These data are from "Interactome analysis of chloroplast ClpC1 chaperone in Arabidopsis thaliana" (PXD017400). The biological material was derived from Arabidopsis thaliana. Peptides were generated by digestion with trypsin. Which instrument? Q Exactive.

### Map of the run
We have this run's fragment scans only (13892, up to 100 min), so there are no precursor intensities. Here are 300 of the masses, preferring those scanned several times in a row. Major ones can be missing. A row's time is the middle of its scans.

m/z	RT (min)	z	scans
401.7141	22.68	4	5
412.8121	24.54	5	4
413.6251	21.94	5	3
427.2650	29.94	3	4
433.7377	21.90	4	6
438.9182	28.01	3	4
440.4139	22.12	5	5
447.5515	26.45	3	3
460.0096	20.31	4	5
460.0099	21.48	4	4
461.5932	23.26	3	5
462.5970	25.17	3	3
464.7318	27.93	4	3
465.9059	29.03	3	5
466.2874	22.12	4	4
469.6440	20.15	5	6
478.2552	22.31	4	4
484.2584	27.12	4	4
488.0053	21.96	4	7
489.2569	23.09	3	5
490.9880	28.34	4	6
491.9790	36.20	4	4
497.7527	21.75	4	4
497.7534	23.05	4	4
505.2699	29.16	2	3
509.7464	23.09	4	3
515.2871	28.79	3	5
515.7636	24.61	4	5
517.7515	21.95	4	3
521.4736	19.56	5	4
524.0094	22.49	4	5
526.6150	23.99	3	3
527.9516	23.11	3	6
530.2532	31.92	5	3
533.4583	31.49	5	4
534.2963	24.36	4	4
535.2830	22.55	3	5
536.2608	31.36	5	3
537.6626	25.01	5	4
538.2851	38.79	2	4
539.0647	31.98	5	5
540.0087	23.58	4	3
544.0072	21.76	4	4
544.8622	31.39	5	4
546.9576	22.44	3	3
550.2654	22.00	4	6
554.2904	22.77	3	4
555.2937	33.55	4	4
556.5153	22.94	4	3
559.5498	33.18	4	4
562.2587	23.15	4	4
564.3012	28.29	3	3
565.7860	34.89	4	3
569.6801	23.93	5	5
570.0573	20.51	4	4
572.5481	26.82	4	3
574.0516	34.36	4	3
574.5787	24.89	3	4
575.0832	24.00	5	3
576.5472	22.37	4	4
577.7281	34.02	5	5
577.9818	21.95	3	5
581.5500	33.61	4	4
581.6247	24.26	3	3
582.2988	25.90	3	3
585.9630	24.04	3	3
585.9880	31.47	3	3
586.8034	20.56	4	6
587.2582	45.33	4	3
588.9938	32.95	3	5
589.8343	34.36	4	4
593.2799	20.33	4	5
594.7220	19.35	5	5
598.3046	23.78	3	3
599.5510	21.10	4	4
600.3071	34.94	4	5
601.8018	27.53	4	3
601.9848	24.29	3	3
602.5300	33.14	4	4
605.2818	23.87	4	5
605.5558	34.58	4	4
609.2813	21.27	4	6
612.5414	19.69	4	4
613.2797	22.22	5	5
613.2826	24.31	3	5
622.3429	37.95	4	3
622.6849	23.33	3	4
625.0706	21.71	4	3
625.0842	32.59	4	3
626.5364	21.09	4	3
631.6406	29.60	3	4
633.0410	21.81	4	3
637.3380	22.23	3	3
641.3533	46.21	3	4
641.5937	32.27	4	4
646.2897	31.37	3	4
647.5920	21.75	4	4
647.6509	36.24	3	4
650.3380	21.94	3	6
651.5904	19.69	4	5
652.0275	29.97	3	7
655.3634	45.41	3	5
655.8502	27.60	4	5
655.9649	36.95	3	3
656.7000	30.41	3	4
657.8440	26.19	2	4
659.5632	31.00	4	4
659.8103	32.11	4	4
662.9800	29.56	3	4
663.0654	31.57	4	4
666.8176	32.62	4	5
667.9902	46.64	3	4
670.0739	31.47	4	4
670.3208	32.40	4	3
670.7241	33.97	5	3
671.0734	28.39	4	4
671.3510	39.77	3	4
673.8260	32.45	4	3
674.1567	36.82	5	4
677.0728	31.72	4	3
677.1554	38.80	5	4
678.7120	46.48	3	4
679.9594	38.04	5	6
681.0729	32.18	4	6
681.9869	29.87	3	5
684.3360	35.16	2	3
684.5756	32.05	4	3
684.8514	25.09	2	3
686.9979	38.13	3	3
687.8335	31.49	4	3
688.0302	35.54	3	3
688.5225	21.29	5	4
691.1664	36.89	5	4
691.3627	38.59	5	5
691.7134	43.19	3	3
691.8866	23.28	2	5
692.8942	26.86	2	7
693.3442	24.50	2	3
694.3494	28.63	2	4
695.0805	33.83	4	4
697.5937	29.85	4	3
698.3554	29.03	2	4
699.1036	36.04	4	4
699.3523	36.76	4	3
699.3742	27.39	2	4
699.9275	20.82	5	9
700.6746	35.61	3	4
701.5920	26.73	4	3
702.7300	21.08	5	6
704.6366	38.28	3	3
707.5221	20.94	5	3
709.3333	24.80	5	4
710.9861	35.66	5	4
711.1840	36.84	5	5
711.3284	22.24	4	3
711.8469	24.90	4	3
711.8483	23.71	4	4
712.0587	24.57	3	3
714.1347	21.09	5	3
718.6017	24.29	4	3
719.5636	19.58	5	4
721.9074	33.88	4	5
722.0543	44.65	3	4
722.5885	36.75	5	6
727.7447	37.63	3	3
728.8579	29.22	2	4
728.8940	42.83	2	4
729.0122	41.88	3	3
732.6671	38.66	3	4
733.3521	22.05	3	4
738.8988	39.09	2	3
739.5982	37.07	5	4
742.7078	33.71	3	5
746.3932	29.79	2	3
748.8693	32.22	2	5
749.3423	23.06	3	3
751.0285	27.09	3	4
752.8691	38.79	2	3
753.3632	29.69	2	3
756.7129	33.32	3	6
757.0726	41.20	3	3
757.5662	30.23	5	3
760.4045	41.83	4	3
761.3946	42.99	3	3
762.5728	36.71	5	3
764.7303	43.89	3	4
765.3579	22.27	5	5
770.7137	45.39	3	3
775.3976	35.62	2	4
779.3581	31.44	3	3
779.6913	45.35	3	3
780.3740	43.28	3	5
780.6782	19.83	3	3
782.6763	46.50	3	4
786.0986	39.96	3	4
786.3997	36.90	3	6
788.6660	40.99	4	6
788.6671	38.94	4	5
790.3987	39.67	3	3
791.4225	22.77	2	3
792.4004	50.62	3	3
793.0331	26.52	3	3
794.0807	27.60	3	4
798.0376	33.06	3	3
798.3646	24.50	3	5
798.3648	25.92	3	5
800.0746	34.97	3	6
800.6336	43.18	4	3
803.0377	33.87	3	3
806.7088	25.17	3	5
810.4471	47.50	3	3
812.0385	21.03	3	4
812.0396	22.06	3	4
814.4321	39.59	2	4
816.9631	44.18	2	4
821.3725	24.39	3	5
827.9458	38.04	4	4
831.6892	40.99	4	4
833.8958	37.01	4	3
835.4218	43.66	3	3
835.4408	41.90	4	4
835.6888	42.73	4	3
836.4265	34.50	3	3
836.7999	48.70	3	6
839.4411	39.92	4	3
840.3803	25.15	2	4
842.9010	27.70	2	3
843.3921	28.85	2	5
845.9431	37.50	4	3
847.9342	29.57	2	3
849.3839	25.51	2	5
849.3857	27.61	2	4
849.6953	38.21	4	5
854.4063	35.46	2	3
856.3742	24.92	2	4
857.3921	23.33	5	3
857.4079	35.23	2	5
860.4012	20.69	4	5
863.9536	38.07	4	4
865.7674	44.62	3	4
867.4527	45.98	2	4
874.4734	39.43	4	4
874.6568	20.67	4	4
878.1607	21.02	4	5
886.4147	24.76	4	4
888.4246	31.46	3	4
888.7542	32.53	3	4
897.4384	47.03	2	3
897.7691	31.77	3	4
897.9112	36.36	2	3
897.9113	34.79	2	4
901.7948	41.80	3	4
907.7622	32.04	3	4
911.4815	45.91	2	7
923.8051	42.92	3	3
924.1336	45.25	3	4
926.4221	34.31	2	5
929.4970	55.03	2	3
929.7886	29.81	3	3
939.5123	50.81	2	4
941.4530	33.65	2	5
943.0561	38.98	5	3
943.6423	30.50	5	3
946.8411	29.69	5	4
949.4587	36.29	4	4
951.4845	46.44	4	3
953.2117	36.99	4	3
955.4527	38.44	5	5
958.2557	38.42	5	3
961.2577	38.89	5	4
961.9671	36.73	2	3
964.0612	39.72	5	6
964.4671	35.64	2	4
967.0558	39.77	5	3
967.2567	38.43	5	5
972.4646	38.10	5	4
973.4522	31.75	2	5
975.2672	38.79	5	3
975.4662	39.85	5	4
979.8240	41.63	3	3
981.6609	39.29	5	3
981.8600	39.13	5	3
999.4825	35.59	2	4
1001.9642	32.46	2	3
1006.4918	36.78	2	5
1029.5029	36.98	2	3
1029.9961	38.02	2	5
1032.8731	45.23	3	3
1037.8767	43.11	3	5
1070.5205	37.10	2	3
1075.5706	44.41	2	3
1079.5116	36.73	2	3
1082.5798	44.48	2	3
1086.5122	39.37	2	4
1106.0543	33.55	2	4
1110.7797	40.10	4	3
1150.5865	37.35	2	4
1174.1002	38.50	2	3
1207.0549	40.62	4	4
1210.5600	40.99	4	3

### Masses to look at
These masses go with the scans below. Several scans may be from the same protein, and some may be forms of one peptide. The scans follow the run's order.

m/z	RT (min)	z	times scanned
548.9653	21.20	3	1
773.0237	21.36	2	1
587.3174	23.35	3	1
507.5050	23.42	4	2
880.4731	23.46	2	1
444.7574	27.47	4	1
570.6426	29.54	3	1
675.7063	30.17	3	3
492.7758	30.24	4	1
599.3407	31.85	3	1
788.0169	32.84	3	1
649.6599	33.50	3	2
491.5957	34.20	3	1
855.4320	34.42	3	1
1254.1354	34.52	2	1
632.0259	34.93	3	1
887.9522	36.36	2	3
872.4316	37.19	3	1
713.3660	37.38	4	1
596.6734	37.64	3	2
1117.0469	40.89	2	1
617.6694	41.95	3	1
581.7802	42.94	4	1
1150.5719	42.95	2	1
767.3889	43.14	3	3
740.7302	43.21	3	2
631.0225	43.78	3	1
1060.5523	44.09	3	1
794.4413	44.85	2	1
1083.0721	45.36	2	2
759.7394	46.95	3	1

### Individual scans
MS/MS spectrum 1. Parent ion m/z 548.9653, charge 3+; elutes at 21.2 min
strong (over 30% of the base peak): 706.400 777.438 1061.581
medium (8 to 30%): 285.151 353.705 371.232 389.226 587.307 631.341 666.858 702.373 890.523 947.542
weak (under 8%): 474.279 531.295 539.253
Peak annotations: 353.705: y6++, 389.226: y7++, 474.279: y9++, 531.295: y10++, 587.307: y11-NH3++, 631.341: y12++, 666.858: y13++, 702.373: y14++, 706.400: y6, 777.438: y7, 890.523: y8, 947.542: y9, 1061.581: y10
Call: AAVAAAENGLAPTHPVR
Certainty: 0.99

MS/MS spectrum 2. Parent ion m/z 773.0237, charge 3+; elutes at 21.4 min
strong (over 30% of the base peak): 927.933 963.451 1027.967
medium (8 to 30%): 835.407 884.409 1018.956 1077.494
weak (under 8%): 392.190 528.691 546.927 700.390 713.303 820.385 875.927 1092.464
Peak annotations: 392.190: y3-NH3, 820.385: y13++, 835.407: y7, 884.409: y14++, 927.933: y15++, 963.451: y8, 1018.956: y17-H2O++, 1027.967: y17++, 1077.494: y18++
Call: YVEASQYNRQDQPNSQFSR
Certainty: 0.90

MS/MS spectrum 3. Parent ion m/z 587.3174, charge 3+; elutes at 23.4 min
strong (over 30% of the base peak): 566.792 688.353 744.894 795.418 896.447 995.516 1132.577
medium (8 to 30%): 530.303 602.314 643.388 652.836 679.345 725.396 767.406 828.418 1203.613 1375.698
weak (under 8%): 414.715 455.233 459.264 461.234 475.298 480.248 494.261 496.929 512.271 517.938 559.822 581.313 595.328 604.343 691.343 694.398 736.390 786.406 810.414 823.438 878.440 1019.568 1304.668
Peak annotations: 475.298: y4, 496.929: y13+++, 566.792: y9++, 581.313: p-H2O+++, 602.314: y10++, 604.343: y5, 652.836: y11++, 679.345: y12-H2O++, 688.353: y12++, 744.894: y13++, 767.406: y6, 786.406: y14-H2O++, 795.418: y14++, 878.440: y7-H2O, 896.447: y7, 995.516: y8, 1132.577: y9, 1203.613: y10, 1304.668: y11, 1375.698: y12
Call: GITIATAHVEYETAKR
Certainty: 0.99

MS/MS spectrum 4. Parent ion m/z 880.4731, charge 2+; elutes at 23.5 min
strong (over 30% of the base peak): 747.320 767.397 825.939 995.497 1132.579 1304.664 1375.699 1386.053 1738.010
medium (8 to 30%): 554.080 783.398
The same neutral mass as scan 3, in a different charge state and at about the same time. Recurring here: that scan's y6, y9, y11 and y12.
Peak annotations: 767.397: y6, 1132.579: y9, 1304.664: y11, 1375.699: y12
Call: GITIATAHVEYETAKR
Certainty: 0.90

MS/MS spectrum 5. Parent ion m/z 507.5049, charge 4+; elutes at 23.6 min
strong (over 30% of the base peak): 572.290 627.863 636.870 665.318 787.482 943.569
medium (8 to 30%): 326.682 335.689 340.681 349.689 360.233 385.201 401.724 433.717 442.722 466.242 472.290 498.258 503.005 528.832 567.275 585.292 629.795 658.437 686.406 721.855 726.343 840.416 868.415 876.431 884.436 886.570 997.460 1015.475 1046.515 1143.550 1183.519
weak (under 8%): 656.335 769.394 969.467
Peak annotations: 340.681: b6-H2O++, 349.689: b6++, 385.201: b7++, 401.724: y7++, 433.717: b8-H2O++, 442.722: b8++, 466.242: y8++, 498.258: b4, 503.005: p-H2O++++, 567.275: b5-H2O, 572.290: y10++, 585.292: b5, 629.795: y11++, 665.318: y12++, 721.855: y13++, 726.343: int. PDELRD, 876.431: b16++, 884.436: b8, 1046.515: y9, 1143.550: y10
Call: FRGHSLADPDELRDAAEK
Certainty: 0.99

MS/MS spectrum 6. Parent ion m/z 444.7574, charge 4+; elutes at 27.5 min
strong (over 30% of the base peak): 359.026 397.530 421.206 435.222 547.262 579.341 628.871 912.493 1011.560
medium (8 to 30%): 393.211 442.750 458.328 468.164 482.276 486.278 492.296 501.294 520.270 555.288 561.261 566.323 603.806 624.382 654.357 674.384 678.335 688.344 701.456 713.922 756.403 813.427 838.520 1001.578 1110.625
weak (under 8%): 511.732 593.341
Peak annotations: 393.211: a4, 421.206: b4, 458.328: y4, 492.296: y8-H2O++, 501.294: y8++, 520.270: b5, 579.341: y10++, 628.871: y11++, 701.456: y6, 713.922: y13++, 838.520: y7, 1001.578: y8
Call: VSYAVVGVYHKDLVVK
Certainty: 0.99

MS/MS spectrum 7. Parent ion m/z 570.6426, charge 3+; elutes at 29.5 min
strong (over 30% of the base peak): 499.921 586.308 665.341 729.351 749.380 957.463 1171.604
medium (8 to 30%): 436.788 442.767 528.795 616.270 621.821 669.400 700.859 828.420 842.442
Peak annotations: 442.767: y7++, 528.795: y9++, 586.308: y10++, 621.821: y11++, 665.341: y12++, 669.400: y5, 700.859: y13++, 749.380: y14++, 1171.604: y10
Call: LVPASAN[+0.9840]GDSKVFYLK
Certainty: 0.99

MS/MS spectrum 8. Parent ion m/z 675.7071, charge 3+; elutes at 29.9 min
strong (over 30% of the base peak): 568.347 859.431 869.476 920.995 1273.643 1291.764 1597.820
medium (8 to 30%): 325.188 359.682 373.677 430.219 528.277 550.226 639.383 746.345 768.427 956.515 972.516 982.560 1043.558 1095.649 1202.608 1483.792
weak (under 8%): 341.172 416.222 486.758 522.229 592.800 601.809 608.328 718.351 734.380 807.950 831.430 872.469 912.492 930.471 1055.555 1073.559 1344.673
Peak annotations: 325.188: int. PLN, 550.226: int. PEEH[+57.0215], 568.347: y5, 639.383: y6, 746.345: int. PEEH[+57.0215]PV, 768.427: y7, 807.950: y14++, 869.476: y8, 872.469: y15++, 912.492: y16-NH3++, 920.995: y16++, 930.471: b8, 956.515: y17++, 982.560: y9, 1043.558: b9, 1095.649: y10, 1291.764: y12
Call: IAPEEH[+57.0215]PVLLTEAPLNPK
Certainty: 0.40
Alternatives: IAPEE[+57.0215]HPVLLTEAPLNPK (0.30)
The doubt is over which residue is modified.

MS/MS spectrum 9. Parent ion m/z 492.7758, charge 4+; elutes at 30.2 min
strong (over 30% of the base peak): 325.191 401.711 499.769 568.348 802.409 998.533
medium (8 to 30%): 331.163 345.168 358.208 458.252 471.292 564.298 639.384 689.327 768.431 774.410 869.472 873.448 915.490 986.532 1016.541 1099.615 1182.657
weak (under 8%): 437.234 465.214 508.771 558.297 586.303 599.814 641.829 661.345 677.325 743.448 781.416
Peak annotations: 358.208: y3, 471.292: y4, 568.348: y5, 639.384: y6, 677.325: b6, 689.327: int. PEEHPV, 768.431: y7, 869.472: y8, 873.448: b8, 986.532: b9, 1099.615: b10, 1182.657: b11-H2O
Call: IAPEEHPVLLTEAPLNPK
Certainty: 0.90
Alternatives: VAPEEHPILLTEAPLNPK (0.05)
More than one peptide fits the precursor and some of the fragments.

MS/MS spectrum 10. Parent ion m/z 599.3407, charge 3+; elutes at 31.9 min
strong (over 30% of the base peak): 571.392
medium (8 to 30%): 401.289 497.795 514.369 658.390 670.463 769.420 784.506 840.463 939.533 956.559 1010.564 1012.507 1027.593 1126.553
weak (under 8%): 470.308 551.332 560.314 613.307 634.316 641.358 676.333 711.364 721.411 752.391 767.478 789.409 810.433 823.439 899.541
Peak annotations: 401.289: y3, 514.369: y4, 571.392: y5, 613.307: b12++, 641.358: b6, 670.463: y6, 752.391: b7-NH3, 767.478: y7-NH3, 769.420: b7, 784.506: y7, 823.439: b8-NH3, 840.463: b8, 899.541: y8, 939.533: y9-NH3, 956.559: y9, 1010.564: y10-NH3, 1012.507: b10, 1027.593: y10, 1126.553: b11
Call: KILDNGQAGDNVGLLLR
Certainty: 0.99

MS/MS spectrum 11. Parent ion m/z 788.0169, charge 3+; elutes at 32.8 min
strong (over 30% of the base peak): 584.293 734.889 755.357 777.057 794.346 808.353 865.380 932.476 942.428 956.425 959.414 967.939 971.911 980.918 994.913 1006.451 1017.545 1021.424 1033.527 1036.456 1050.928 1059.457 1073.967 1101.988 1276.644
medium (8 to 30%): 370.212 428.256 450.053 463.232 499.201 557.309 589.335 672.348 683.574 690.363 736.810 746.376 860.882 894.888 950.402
Peak annotations: none
Call: not identified

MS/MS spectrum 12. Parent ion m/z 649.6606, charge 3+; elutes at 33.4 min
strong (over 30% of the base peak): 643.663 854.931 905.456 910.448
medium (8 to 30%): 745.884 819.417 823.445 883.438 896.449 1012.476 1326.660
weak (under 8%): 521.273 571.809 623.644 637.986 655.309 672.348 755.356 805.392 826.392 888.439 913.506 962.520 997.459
Peak annotations: 571.809: y8++, 643.663: p-H2O+++, 672.348: y10++, 745.884: y11++, 819.417: y12++, 823.445: y6, 854.931: y13++, 896.449: y14-H2O++, 905.456: y14++, 962.520: y7-NH3, 1326.660: y10-NH3
Call: HTAFFSNYRPQFYLR
Certainty: 0.99

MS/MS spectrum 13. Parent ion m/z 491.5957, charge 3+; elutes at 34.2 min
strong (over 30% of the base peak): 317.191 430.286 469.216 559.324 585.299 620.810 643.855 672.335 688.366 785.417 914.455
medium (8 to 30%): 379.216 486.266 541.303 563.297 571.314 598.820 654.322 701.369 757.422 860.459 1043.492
Peak annotations: 317.191: y3, 430.286: y4, 486.266: int. VRET, 541.303: y5-H2O, 559.324: y5, 643.855: y11++, 654.322: b6-H2O, 672.335: b6, 688.366: y6, 701.369: y12++, 757.422: a7, 785.417: b7, 914.455: b8, 1043.492: b9
Call: ADVRETIEELAAR
Certainty: 0.99

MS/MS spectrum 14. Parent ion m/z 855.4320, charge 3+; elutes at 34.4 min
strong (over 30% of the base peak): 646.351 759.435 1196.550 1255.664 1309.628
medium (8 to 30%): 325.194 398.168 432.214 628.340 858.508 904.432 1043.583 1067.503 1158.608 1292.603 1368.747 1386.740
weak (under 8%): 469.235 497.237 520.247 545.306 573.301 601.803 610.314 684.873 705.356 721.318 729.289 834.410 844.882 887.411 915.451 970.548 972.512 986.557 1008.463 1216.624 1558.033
Peak annotations: 398.168: int. PDGQ, 432.214: y4, 497.237: int. PDGQV, 545.306: y5, 628.340: y12++, 646.351: y6, 684.873: y13++, 759.435: y7, 844.882: b15-H2O++, 858.508: y8, 887.411: b8-NH3, 904.432: b8, 986.557: y9, 1043.583: y10, 1067.503: b9, 1158.608: y11, 1196.550: b10, 1255.664: y12, 1292.603: b11-NH3, 1309.628: b11, 1368.747: y13
Call: TSSSIEK[+57.0215]NYELPDGQVITIGAER
Certainty: 0.30
Alternatives: [+57.0215]-TSSSIEKNYELPDGQVITIGAER (0.25); TSSSIE[+57.0215]KNYELPDGQVITIGAER (0.10)
The doubt is over which residue is modified.

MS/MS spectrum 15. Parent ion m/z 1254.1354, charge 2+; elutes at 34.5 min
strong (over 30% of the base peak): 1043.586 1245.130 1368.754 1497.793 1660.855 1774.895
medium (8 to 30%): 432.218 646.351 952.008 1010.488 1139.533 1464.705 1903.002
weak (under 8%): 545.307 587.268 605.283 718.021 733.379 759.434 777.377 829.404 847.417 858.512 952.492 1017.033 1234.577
Peak annotations: 432.218: y4, 545.307: y5, 587.268: b6-H2O, 605.283: b6, 646.351: y6, 733.379: b7, 759.434: y7, 829.404: b8-H2O, 847.417: b8, 858.512: y8, 952.008: y17++, 1010.488: b9, 1043.586: y10, 1139.533: b10, 1234.577: b11-H2O, 1245.130: p-H2O++, 1368.754: y13, 1464.705: b13, 1497.793: y14, 1660.855: y15, 1774.895: y16, 1903.002: y17
Call: TSSSIEKNYELPDGQVITIGAER
Certainty: 0.98

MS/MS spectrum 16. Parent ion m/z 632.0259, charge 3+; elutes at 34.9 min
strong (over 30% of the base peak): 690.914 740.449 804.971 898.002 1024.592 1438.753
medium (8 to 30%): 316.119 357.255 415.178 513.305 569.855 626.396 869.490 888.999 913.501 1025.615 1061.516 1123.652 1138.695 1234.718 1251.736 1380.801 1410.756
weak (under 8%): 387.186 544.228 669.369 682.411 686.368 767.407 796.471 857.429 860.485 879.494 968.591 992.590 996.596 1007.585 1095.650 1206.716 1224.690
Peak annotations: 387.186: a4, 415.178: b4, 513.305: y10++, 569.855: y11++, 626.396: y12++, 690.914: y13++, 740.449: y14++, 804.971: y15++, 860.485: y16-H2O++, 869.490: y16++, 888.999: y17-H2O++, 898.002: y17++, 968.591: y9, 1025.615: y10, 1138.695: y11, 1410.756: a14, 1438.753: b14
Call: VGEEVEILGLREGGVPLK
Certainty: 0.99

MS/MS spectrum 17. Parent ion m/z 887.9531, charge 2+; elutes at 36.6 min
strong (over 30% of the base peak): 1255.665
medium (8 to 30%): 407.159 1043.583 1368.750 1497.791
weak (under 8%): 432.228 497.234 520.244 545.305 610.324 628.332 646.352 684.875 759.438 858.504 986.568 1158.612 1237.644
Against scan 15, the neutral mass is about 732.36 Da lighter. Shared peaks include that scan's y5, y6, y7, y8, y10, y13 and y14. Moved by the same mass: that scan's b10 to 407.159 (b3 here).
Peak annotations: 407.159: b3, 497.234: int. PDGQV, 520.244: b4, 545.305: y5, 610.324: int. PDGQVI, 628.332: y12++, 646.352: y6, 684.875: y13++, 759.438: y7, 858.504: y8, 986.568: y9, 1043.583: y10, 1158.612: y11, 1237.644: y12-H2O, 1255.665: y12, 1368.750: y13, 1497.791: y14
Call: NYELPDGQVITIGAER
Certainty: 0.99

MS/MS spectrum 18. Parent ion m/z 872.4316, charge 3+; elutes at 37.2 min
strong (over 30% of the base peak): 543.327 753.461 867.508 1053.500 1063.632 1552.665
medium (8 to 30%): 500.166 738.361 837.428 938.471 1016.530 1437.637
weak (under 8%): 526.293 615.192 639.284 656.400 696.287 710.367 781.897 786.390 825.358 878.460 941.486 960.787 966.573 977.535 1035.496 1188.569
Peak annotations: 500.166: int. PGDDD, 526.293: y5-NH3, 543.327: y5, 639.284: b5, 656.400: y6, 710.367: a6, 738.361: b6, 753.461: y7, 781.897: y15++, 825.358: b15++, 837.428: b7, 867.508: y8, 938.471: b8, 966.573: y9, 1035.496: b9-H2O, 1053.500: b9, 1063.632: y10, 1437.637: b13, 1552.665: b14
Call: DGRFYVVTDPGDDDPVNPIPGTLR
Certainty: 0.99

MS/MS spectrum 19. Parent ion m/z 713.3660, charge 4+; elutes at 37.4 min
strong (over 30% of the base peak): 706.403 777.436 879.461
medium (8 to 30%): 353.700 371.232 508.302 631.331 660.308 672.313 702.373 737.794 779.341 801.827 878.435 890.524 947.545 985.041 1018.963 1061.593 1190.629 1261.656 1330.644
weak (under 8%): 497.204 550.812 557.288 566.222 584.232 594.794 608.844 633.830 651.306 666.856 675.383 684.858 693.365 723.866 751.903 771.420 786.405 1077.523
Compared with scan 1, this peptide measures about 1205.56 Da heavier. Shared peaks include scan 1's y6++, y7, y8, y9, y10, y12++, y13++ and y14++.
Peak annotations: 353.700: y6++, 497.204: b5-H2O, 508.302: y4, 584.232: b6-H2O, 631.331: y12++, 666.856: y13++, 693.365: y14-H2O++, 702.373: y14++, 706.403: y6, 751.903: y15++, 777.436: y7, 890.524: y8, 947.545: y9, 1061.593: y10, 1190.629: y11, 1261.656: y12, 1330.644: b13-H2O
Call: EAADQSLEAYKAAVAAAENGLAPTHPVR
Certainty: 0.90

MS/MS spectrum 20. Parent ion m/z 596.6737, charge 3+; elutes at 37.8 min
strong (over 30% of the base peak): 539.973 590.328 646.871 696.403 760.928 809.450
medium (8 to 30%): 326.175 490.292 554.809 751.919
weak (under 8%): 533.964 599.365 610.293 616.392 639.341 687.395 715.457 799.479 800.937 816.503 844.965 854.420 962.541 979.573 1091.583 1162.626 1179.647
Peak annotations: 490.292: y8++, 539.973: y14+++, 554.809: y9++, 590.328: y10++, 599.365: y5-NH3, 616.392: y5, 646.871: y11++, 687.395: y12-H2O++, 696.403: y12++, 715.457: y6, 751.919: y13-H2O++, 760.928: y13++, 799.479: y7-NH3, 800.937: y14-NH3++, 809.450: b8, 816.503: y7, 844.965: y15++, 962.541: y8-NH3, 979.573: y8, 1091.583: y9-NH3, 1162.626: y10-NH3, 1179.647: y10
Call: VAPEVIAEYTVTALRR
Certainty: 0.99

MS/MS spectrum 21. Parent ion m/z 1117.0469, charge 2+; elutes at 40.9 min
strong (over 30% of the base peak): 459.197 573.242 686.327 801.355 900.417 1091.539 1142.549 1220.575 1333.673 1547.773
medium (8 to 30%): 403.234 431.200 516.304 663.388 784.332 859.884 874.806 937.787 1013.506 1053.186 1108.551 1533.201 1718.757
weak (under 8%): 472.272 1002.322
Peak annotations: 900.417: b8, 1013.506: b9, 1091.539: y10, 1108.551: p-NH3++, 1142.549: b10, 1220.575: y11, 1333.673: y12
Call: MLDNMVVPLENGDVDVTMLK
Certainty: 0.55
Alternatives: MLDNMVPVLENGDVDVTMLK (0.05)
The peaks leave doubt about the order of one residue pair.

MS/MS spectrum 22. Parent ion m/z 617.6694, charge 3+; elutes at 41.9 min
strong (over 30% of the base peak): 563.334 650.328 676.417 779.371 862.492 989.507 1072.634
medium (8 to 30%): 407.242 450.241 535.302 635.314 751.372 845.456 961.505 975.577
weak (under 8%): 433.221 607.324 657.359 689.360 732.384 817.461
Peak annotations: 407.242: b4, 433.221: y3-NH3, 535.302: b5, 563.334: y4, 650.328: b6, 676.417: y5, 751.372: a7, 779.371: b7, 862.492: y6, 975.577: y7, 989.507: b9, 1072.634: y8
Call: HAVVQDEPLWIIFQR
Certainty: 0.99

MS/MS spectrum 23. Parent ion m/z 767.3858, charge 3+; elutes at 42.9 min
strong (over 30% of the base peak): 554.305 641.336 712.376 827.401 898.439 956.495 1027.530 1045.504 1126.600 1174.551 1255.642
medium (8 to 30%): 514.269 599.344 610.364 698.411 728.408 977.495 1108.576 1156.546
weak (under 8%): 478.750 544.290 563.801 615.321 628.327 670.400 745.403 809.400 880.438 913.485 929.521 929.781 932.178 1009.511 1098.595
Peak annotations: 478.750: b8++, 514.269: b9++, 554.305: y5, 563.801: b10++, 599.344: b5, 628.327: b11++, 641.336: y6, 698.411: b6, 712.376: y7, 809.400: y8-H2O, 827.401: y8, 898.439: y9, 956.495: b8, 1009.511: b9-H2O, 1027.530: b9, 1045.504: y10, 1126.600: b10, 1156.546: y11-H2O, 1174.551: y11, 1255.642: b11
Call: KIDELVEEAVEFADASPQPGR
Certainty: 0.99

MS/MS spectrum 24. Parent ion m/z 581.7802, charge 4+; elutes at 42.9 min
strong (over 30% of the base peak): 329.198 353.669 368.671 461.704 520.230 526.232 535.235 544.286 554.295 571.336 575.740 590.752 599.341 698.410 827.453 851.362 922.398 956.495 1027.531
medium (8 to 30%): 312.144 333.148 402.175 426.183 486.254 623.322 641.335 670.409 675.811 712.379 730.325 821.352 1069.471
Relative to scan 23, the neutral mass is about 23.96 Da heavier. Recurring here: that scan's b5, b6, b8, b9, y6 and y7. Moved by the same mass: scan 23's y8 to 851.362, y9 to 922.398, y10 to 1069.471.
Peak annotations: 329.198: y3, 426.183: y8++, 461.704: y9++, 486.254: b4, 526.232: y10-H2O++, 535.235: y10++, 590.752: y11-H2O++, 599.341: b5, 623.322: y6-H2O, 641.335: y6, 675.811: y13-H2O++, 698.410: b6, 712.379: y7, 827.453: b7, 851.362: y8, 922.398: y9, 956.495: b8, 1027.531: b9, 1069.471: y10
Call: KIDELVEEAVEFADASPQPGR and an aluminium ion in place of three protons (+23.958 Da), position not fixed by the fragments
Certainty: 0.90

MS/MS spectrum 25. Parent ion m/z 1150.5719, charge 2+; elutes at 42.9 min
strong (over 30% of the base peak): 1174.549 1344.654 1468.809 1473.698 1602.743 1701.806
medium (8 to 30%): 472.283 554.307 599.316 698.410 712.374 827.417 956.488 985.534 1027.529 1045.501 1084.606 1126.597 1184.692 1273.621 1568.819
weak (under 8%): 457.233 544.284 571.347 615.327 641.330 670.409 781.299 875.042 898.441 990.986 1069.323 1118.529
Same neutral mass as scan 23, at another charge and at about the same time. The peaks in common include that scan's b9, b10, y5, y6, y7, y9, y10 and y11.
Peak annotations: 457.233: int. DELV, 554.307: y5, 641.330: y6, 670.409: a6, 698.410: b6, 712.374: y7, 898.441: y9, 956.488: b8, 1027.529: b9, 1045.501: y10, 1126.597: b10, 1174.549: y11, 1273.621: y12, 1344.654: y13, 1473.698: y14, 1602.743: y15, 1701.806: y16
Call: KIDELVEEAVEFADASPQPGR
Certainty: 0.99

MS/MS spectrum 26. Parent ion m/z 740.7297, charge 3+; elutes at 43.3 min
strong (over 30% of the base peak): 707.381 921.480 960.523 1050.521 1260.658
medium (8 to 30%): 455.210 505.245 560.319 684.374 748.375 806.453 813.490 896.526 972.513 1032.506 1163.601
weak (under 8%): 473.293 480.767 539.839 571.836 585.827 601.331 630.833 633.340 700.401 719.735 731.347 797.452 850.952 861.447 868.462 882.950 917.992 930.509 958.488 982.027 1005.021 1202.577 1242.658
Peak annotations: 455.210: int. PIED, 480.767: b8++, 505.245: int. PFLM[+15.9949], 560.319: y5, 585.827: b10++, 630.833: y11++, 700.401: b6, 707.381: y6, 806.453: y7, 813.490: b7, 850.952: y15-CH4SO++, 882.950: y15++, 896.526: b8-CH4SO, 921.480: y8, 960.523: b8, 1032.506: y9-H2O, 1050.521: y9, 1163.601: y10, 1242.658: y11-H2O, 1260.658: y11
Call: VLDKPFLM[+15.9949]PIEDVFSIQGR
Certainty: 0.99

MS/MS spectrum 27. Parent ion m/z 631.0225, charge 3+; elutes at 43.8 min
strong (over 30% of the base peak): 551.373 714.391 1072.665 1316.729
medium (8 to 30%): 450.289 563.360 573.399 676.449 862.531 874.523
Peak annotations: 450.289: y3, 563.360: y4, 676.449: y5, 714.391: y11-NH3++, 862.531: y6, 1072.665: y8, 1316.729: y10
Call: YAVIQDEPLWIIFKR
Certainty: 0.90

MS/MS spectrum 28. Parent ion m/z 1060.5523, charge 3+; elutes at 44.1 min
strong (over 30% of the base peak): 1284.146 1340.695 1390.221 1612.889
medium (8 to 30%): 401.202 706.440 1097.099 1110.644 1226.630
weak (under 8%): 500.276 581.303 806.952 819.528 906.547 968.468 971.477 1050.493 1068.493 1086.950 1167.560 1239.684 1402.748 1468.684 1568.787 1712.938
Peak annotations: 401.202: b4, 500.276: b5, 706.440: y6, 806.952: y14++, 819.528: y7, 906.547: y8, 1097.099: y20++, 1110.644: y10, 1226.630: y23++, 1239.684: y11, 1284.146: y24++, 1340.695: y25++, 1390.221: y26++, 1402.748: y12, 1468.684: b15, 1612.889: y14
Call: [+27.9949]-TTGIVLDSGDGVSHTVPIYEGFSLPHAILR
Certainty: 0.20
Alternatives: T[+27.9949]TGIVLDSGDGVSHTVPIYEGFSLPHAILR (0.10); TT[+27.9949]GIVLDSGDGVSHTVPIYEGFSLPHAILR (0.10)
The doubt is over which residue is modified.

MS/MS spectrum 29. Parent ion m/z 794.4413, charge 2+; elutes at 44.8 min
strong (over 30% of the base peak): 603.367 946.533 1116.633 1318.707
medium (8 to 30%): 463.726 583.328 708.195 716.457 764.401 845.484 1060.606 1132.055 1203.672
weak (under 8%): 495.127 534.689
Peak annotations: 603.367: y5, 716.457: y6, 845.484: y7, 946.533: y8, 1116.633: y10, 1203.672: y11, 1318.707: y12
Call: GLVDSGITEIPALFR
Certainty: 0.99

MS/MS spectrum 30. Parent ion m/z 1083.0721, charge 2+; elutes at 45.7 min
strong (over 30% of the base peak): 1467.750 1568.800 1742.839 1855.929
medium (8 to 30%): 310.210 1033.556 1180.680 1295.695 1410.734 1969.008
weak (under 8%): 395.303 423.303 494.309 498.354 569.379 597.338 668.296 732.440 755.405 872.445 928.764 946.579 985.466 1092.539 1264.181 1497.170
Peak annotations: 310.210: b3, 395.303: a4, 423.303: b4, 1033.556: y18++, 1742.839: y15, 1855.929: y16, 1969.008: y17
Call: VPLLM[+15.9949]SYATEKQSLAERGR
Certainty: 0.40

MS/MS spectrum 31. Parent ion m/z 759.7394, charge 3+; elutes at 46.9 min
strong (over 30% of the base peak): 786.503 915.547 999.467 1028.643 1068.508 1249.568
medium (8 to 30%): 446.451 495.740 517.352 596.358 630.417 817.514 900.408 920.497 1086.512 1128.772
Peak annotations: 596.358: y10++, 630.417: y5, 786.503: y7, 900.408: b8, 915.547: y8, 999.467: b9, 1028.643: y9, 1068.508: b10-H2O, 1086.512: b10, 1249.568: b11
Call: [-17.0265]-QYPEKEAAVSYLEGVIEKLK
Certainty: 0.90

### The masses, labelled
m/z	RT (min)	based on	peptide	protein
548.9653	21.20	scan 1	AAVAAAENGLAPTHPVR	GRF10
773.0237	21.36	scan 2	YVEASQYNRQDQPNSQFSR	EIF(ISO)4G1
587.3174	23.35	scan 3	GITIATAHVEYETAKR	TUFA
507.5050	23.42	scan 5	FRGHSLADPDELRDAAEK	Pyruvate dehydrogenase E1 component subunit alpha (A0A7G2DRX4)
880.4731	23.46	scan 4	GITIATAHVEYETAKR	TUFA
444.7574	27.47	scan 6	VSYAVVGVYHKDLVVK	PAT1
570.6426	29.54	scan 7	LVPASAN[+0.9840]GDSKVFYLK	GRF4
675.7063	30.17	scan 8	IAPEEH[+57.0215]PVLLTEAPLNPK (only a guess)	ACT8 (or a close relative), if the peptide is right
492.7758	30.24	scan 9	IAPEEHPVLLTEAPLNPK	ACT8 (or a close relative)
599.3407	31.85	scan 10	KILDNGQAGDNVGLLLR	TUFA
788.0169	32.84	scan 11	not assigned	-
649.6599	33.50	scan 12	HTAFFSNYRPQFYLR	TUFA
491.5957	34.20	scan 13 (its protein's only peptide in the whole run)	ADVRETIEELAAR	At5g64460 (rests on one peptide)
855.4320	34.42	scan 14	TSSSIEK[+57.0215]NYELPDGQVITIGAER (only a guess)	ACT8 (or a close relative), if the peptide is right
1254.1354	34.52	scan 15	TSSSIEKNYELPDGQVITIGAER	ACT8 (or a close relative)
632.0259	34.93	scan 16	VGEEVEILGLREGGVPLK	TUFA
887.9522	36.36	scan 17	NYELPDGQVITIGAER	ACT8 (or a close relative)
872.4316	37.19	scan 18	DGRFYVVTDPGDDDPVNPIPGTLR	At3g07010
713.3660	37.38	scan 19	EAADQSLEAYKAAVAAAENGLAPTHPVR	GRF10
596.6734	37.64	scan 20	VAPEVIAEYTVTALRR	FBA5
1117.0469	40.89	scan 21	MLDNMVVPLENGDVDVTMLK (uncertain)	QPT, if the peptide is right
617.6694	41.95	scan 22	HAVVQDEPLWIIFQR	At4g24780
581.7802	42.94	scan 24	KIDELVEEAVEFADASPQPGR with an aluminium ion in place of three protons (+23.958 Da); the site is not settled	Pyruvate dehydrogenase E1 component subunit alpha (A0A7G2DRX4)
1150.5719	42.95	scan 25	KIDELVEEAVEFADASPQPGR	Pyruvate dehydrogenase E1 component subunit alpha (A0A7G2DRX4)
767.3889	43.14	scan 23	KIDELVEEAVEFADASPQPGR	Pyruvate dehydrogenase E1 component subunit alpha (A0A7G2DRX4)
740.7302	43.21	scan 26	VLDKPFLM[+15.9949]PIEDVFSIQGR	TUFA
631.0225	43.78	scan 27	YAVIQDEPLWIIFKR	At5g63180
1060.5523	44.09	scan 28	[+27.9949]-TTGIVLDSGDGVSHTVPIYEGFSLPHAILR (only a guess)	ACT8 (or a close relative), if the peptide is right
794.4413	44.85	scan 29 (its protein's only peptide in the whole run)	GLVDSGITEIPALFR	At1g03400 (rests on one peptide)
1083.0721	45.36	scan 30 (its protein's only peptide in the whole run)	VPLLM[+15.9949]SYATEKQSLAERGR (only a guess)	hypothetical protein (A0A7G2ETB6), if the peptide is right (rests on one peptide)
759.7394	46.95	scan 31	[-17.0265]-QYPEKEAAVSYLEGVIEKLK	RPN9B

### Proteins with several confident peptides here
- Scans 1 and 19: 2 peptides of 14-3-3-like protein GF14 epsilon (GRF10, P48347). These scans cover residues 144-171 of its 254 residues.
- Scans 3, 4, 10, 12, 16 and 26: 5 peptides of Elongation factor Tu, mitochondrial (TUFA, Q9ZT91). These scans cover residues 115-130, 263-281, 296-313, 324-340 and 380-394 of its 454 residues.
- Scans 5, 23, 24 and 25: 2 peptides of Pyruvate dehydrogenase E1 component subunit alpha (AT9943_LOCUS7, A0A7G2DRX4). These scans cover residues 432-449 and 482-502 of its 835 residues.
- Scans 9, 15 and 17: 3 peptides of Actin-8 (ACT8, Q96293). These scans cover residues 98-115 and 234-256 of its 377 residues. Each could also come from a close relative. Scans 8, 14 and 28 may belong here too.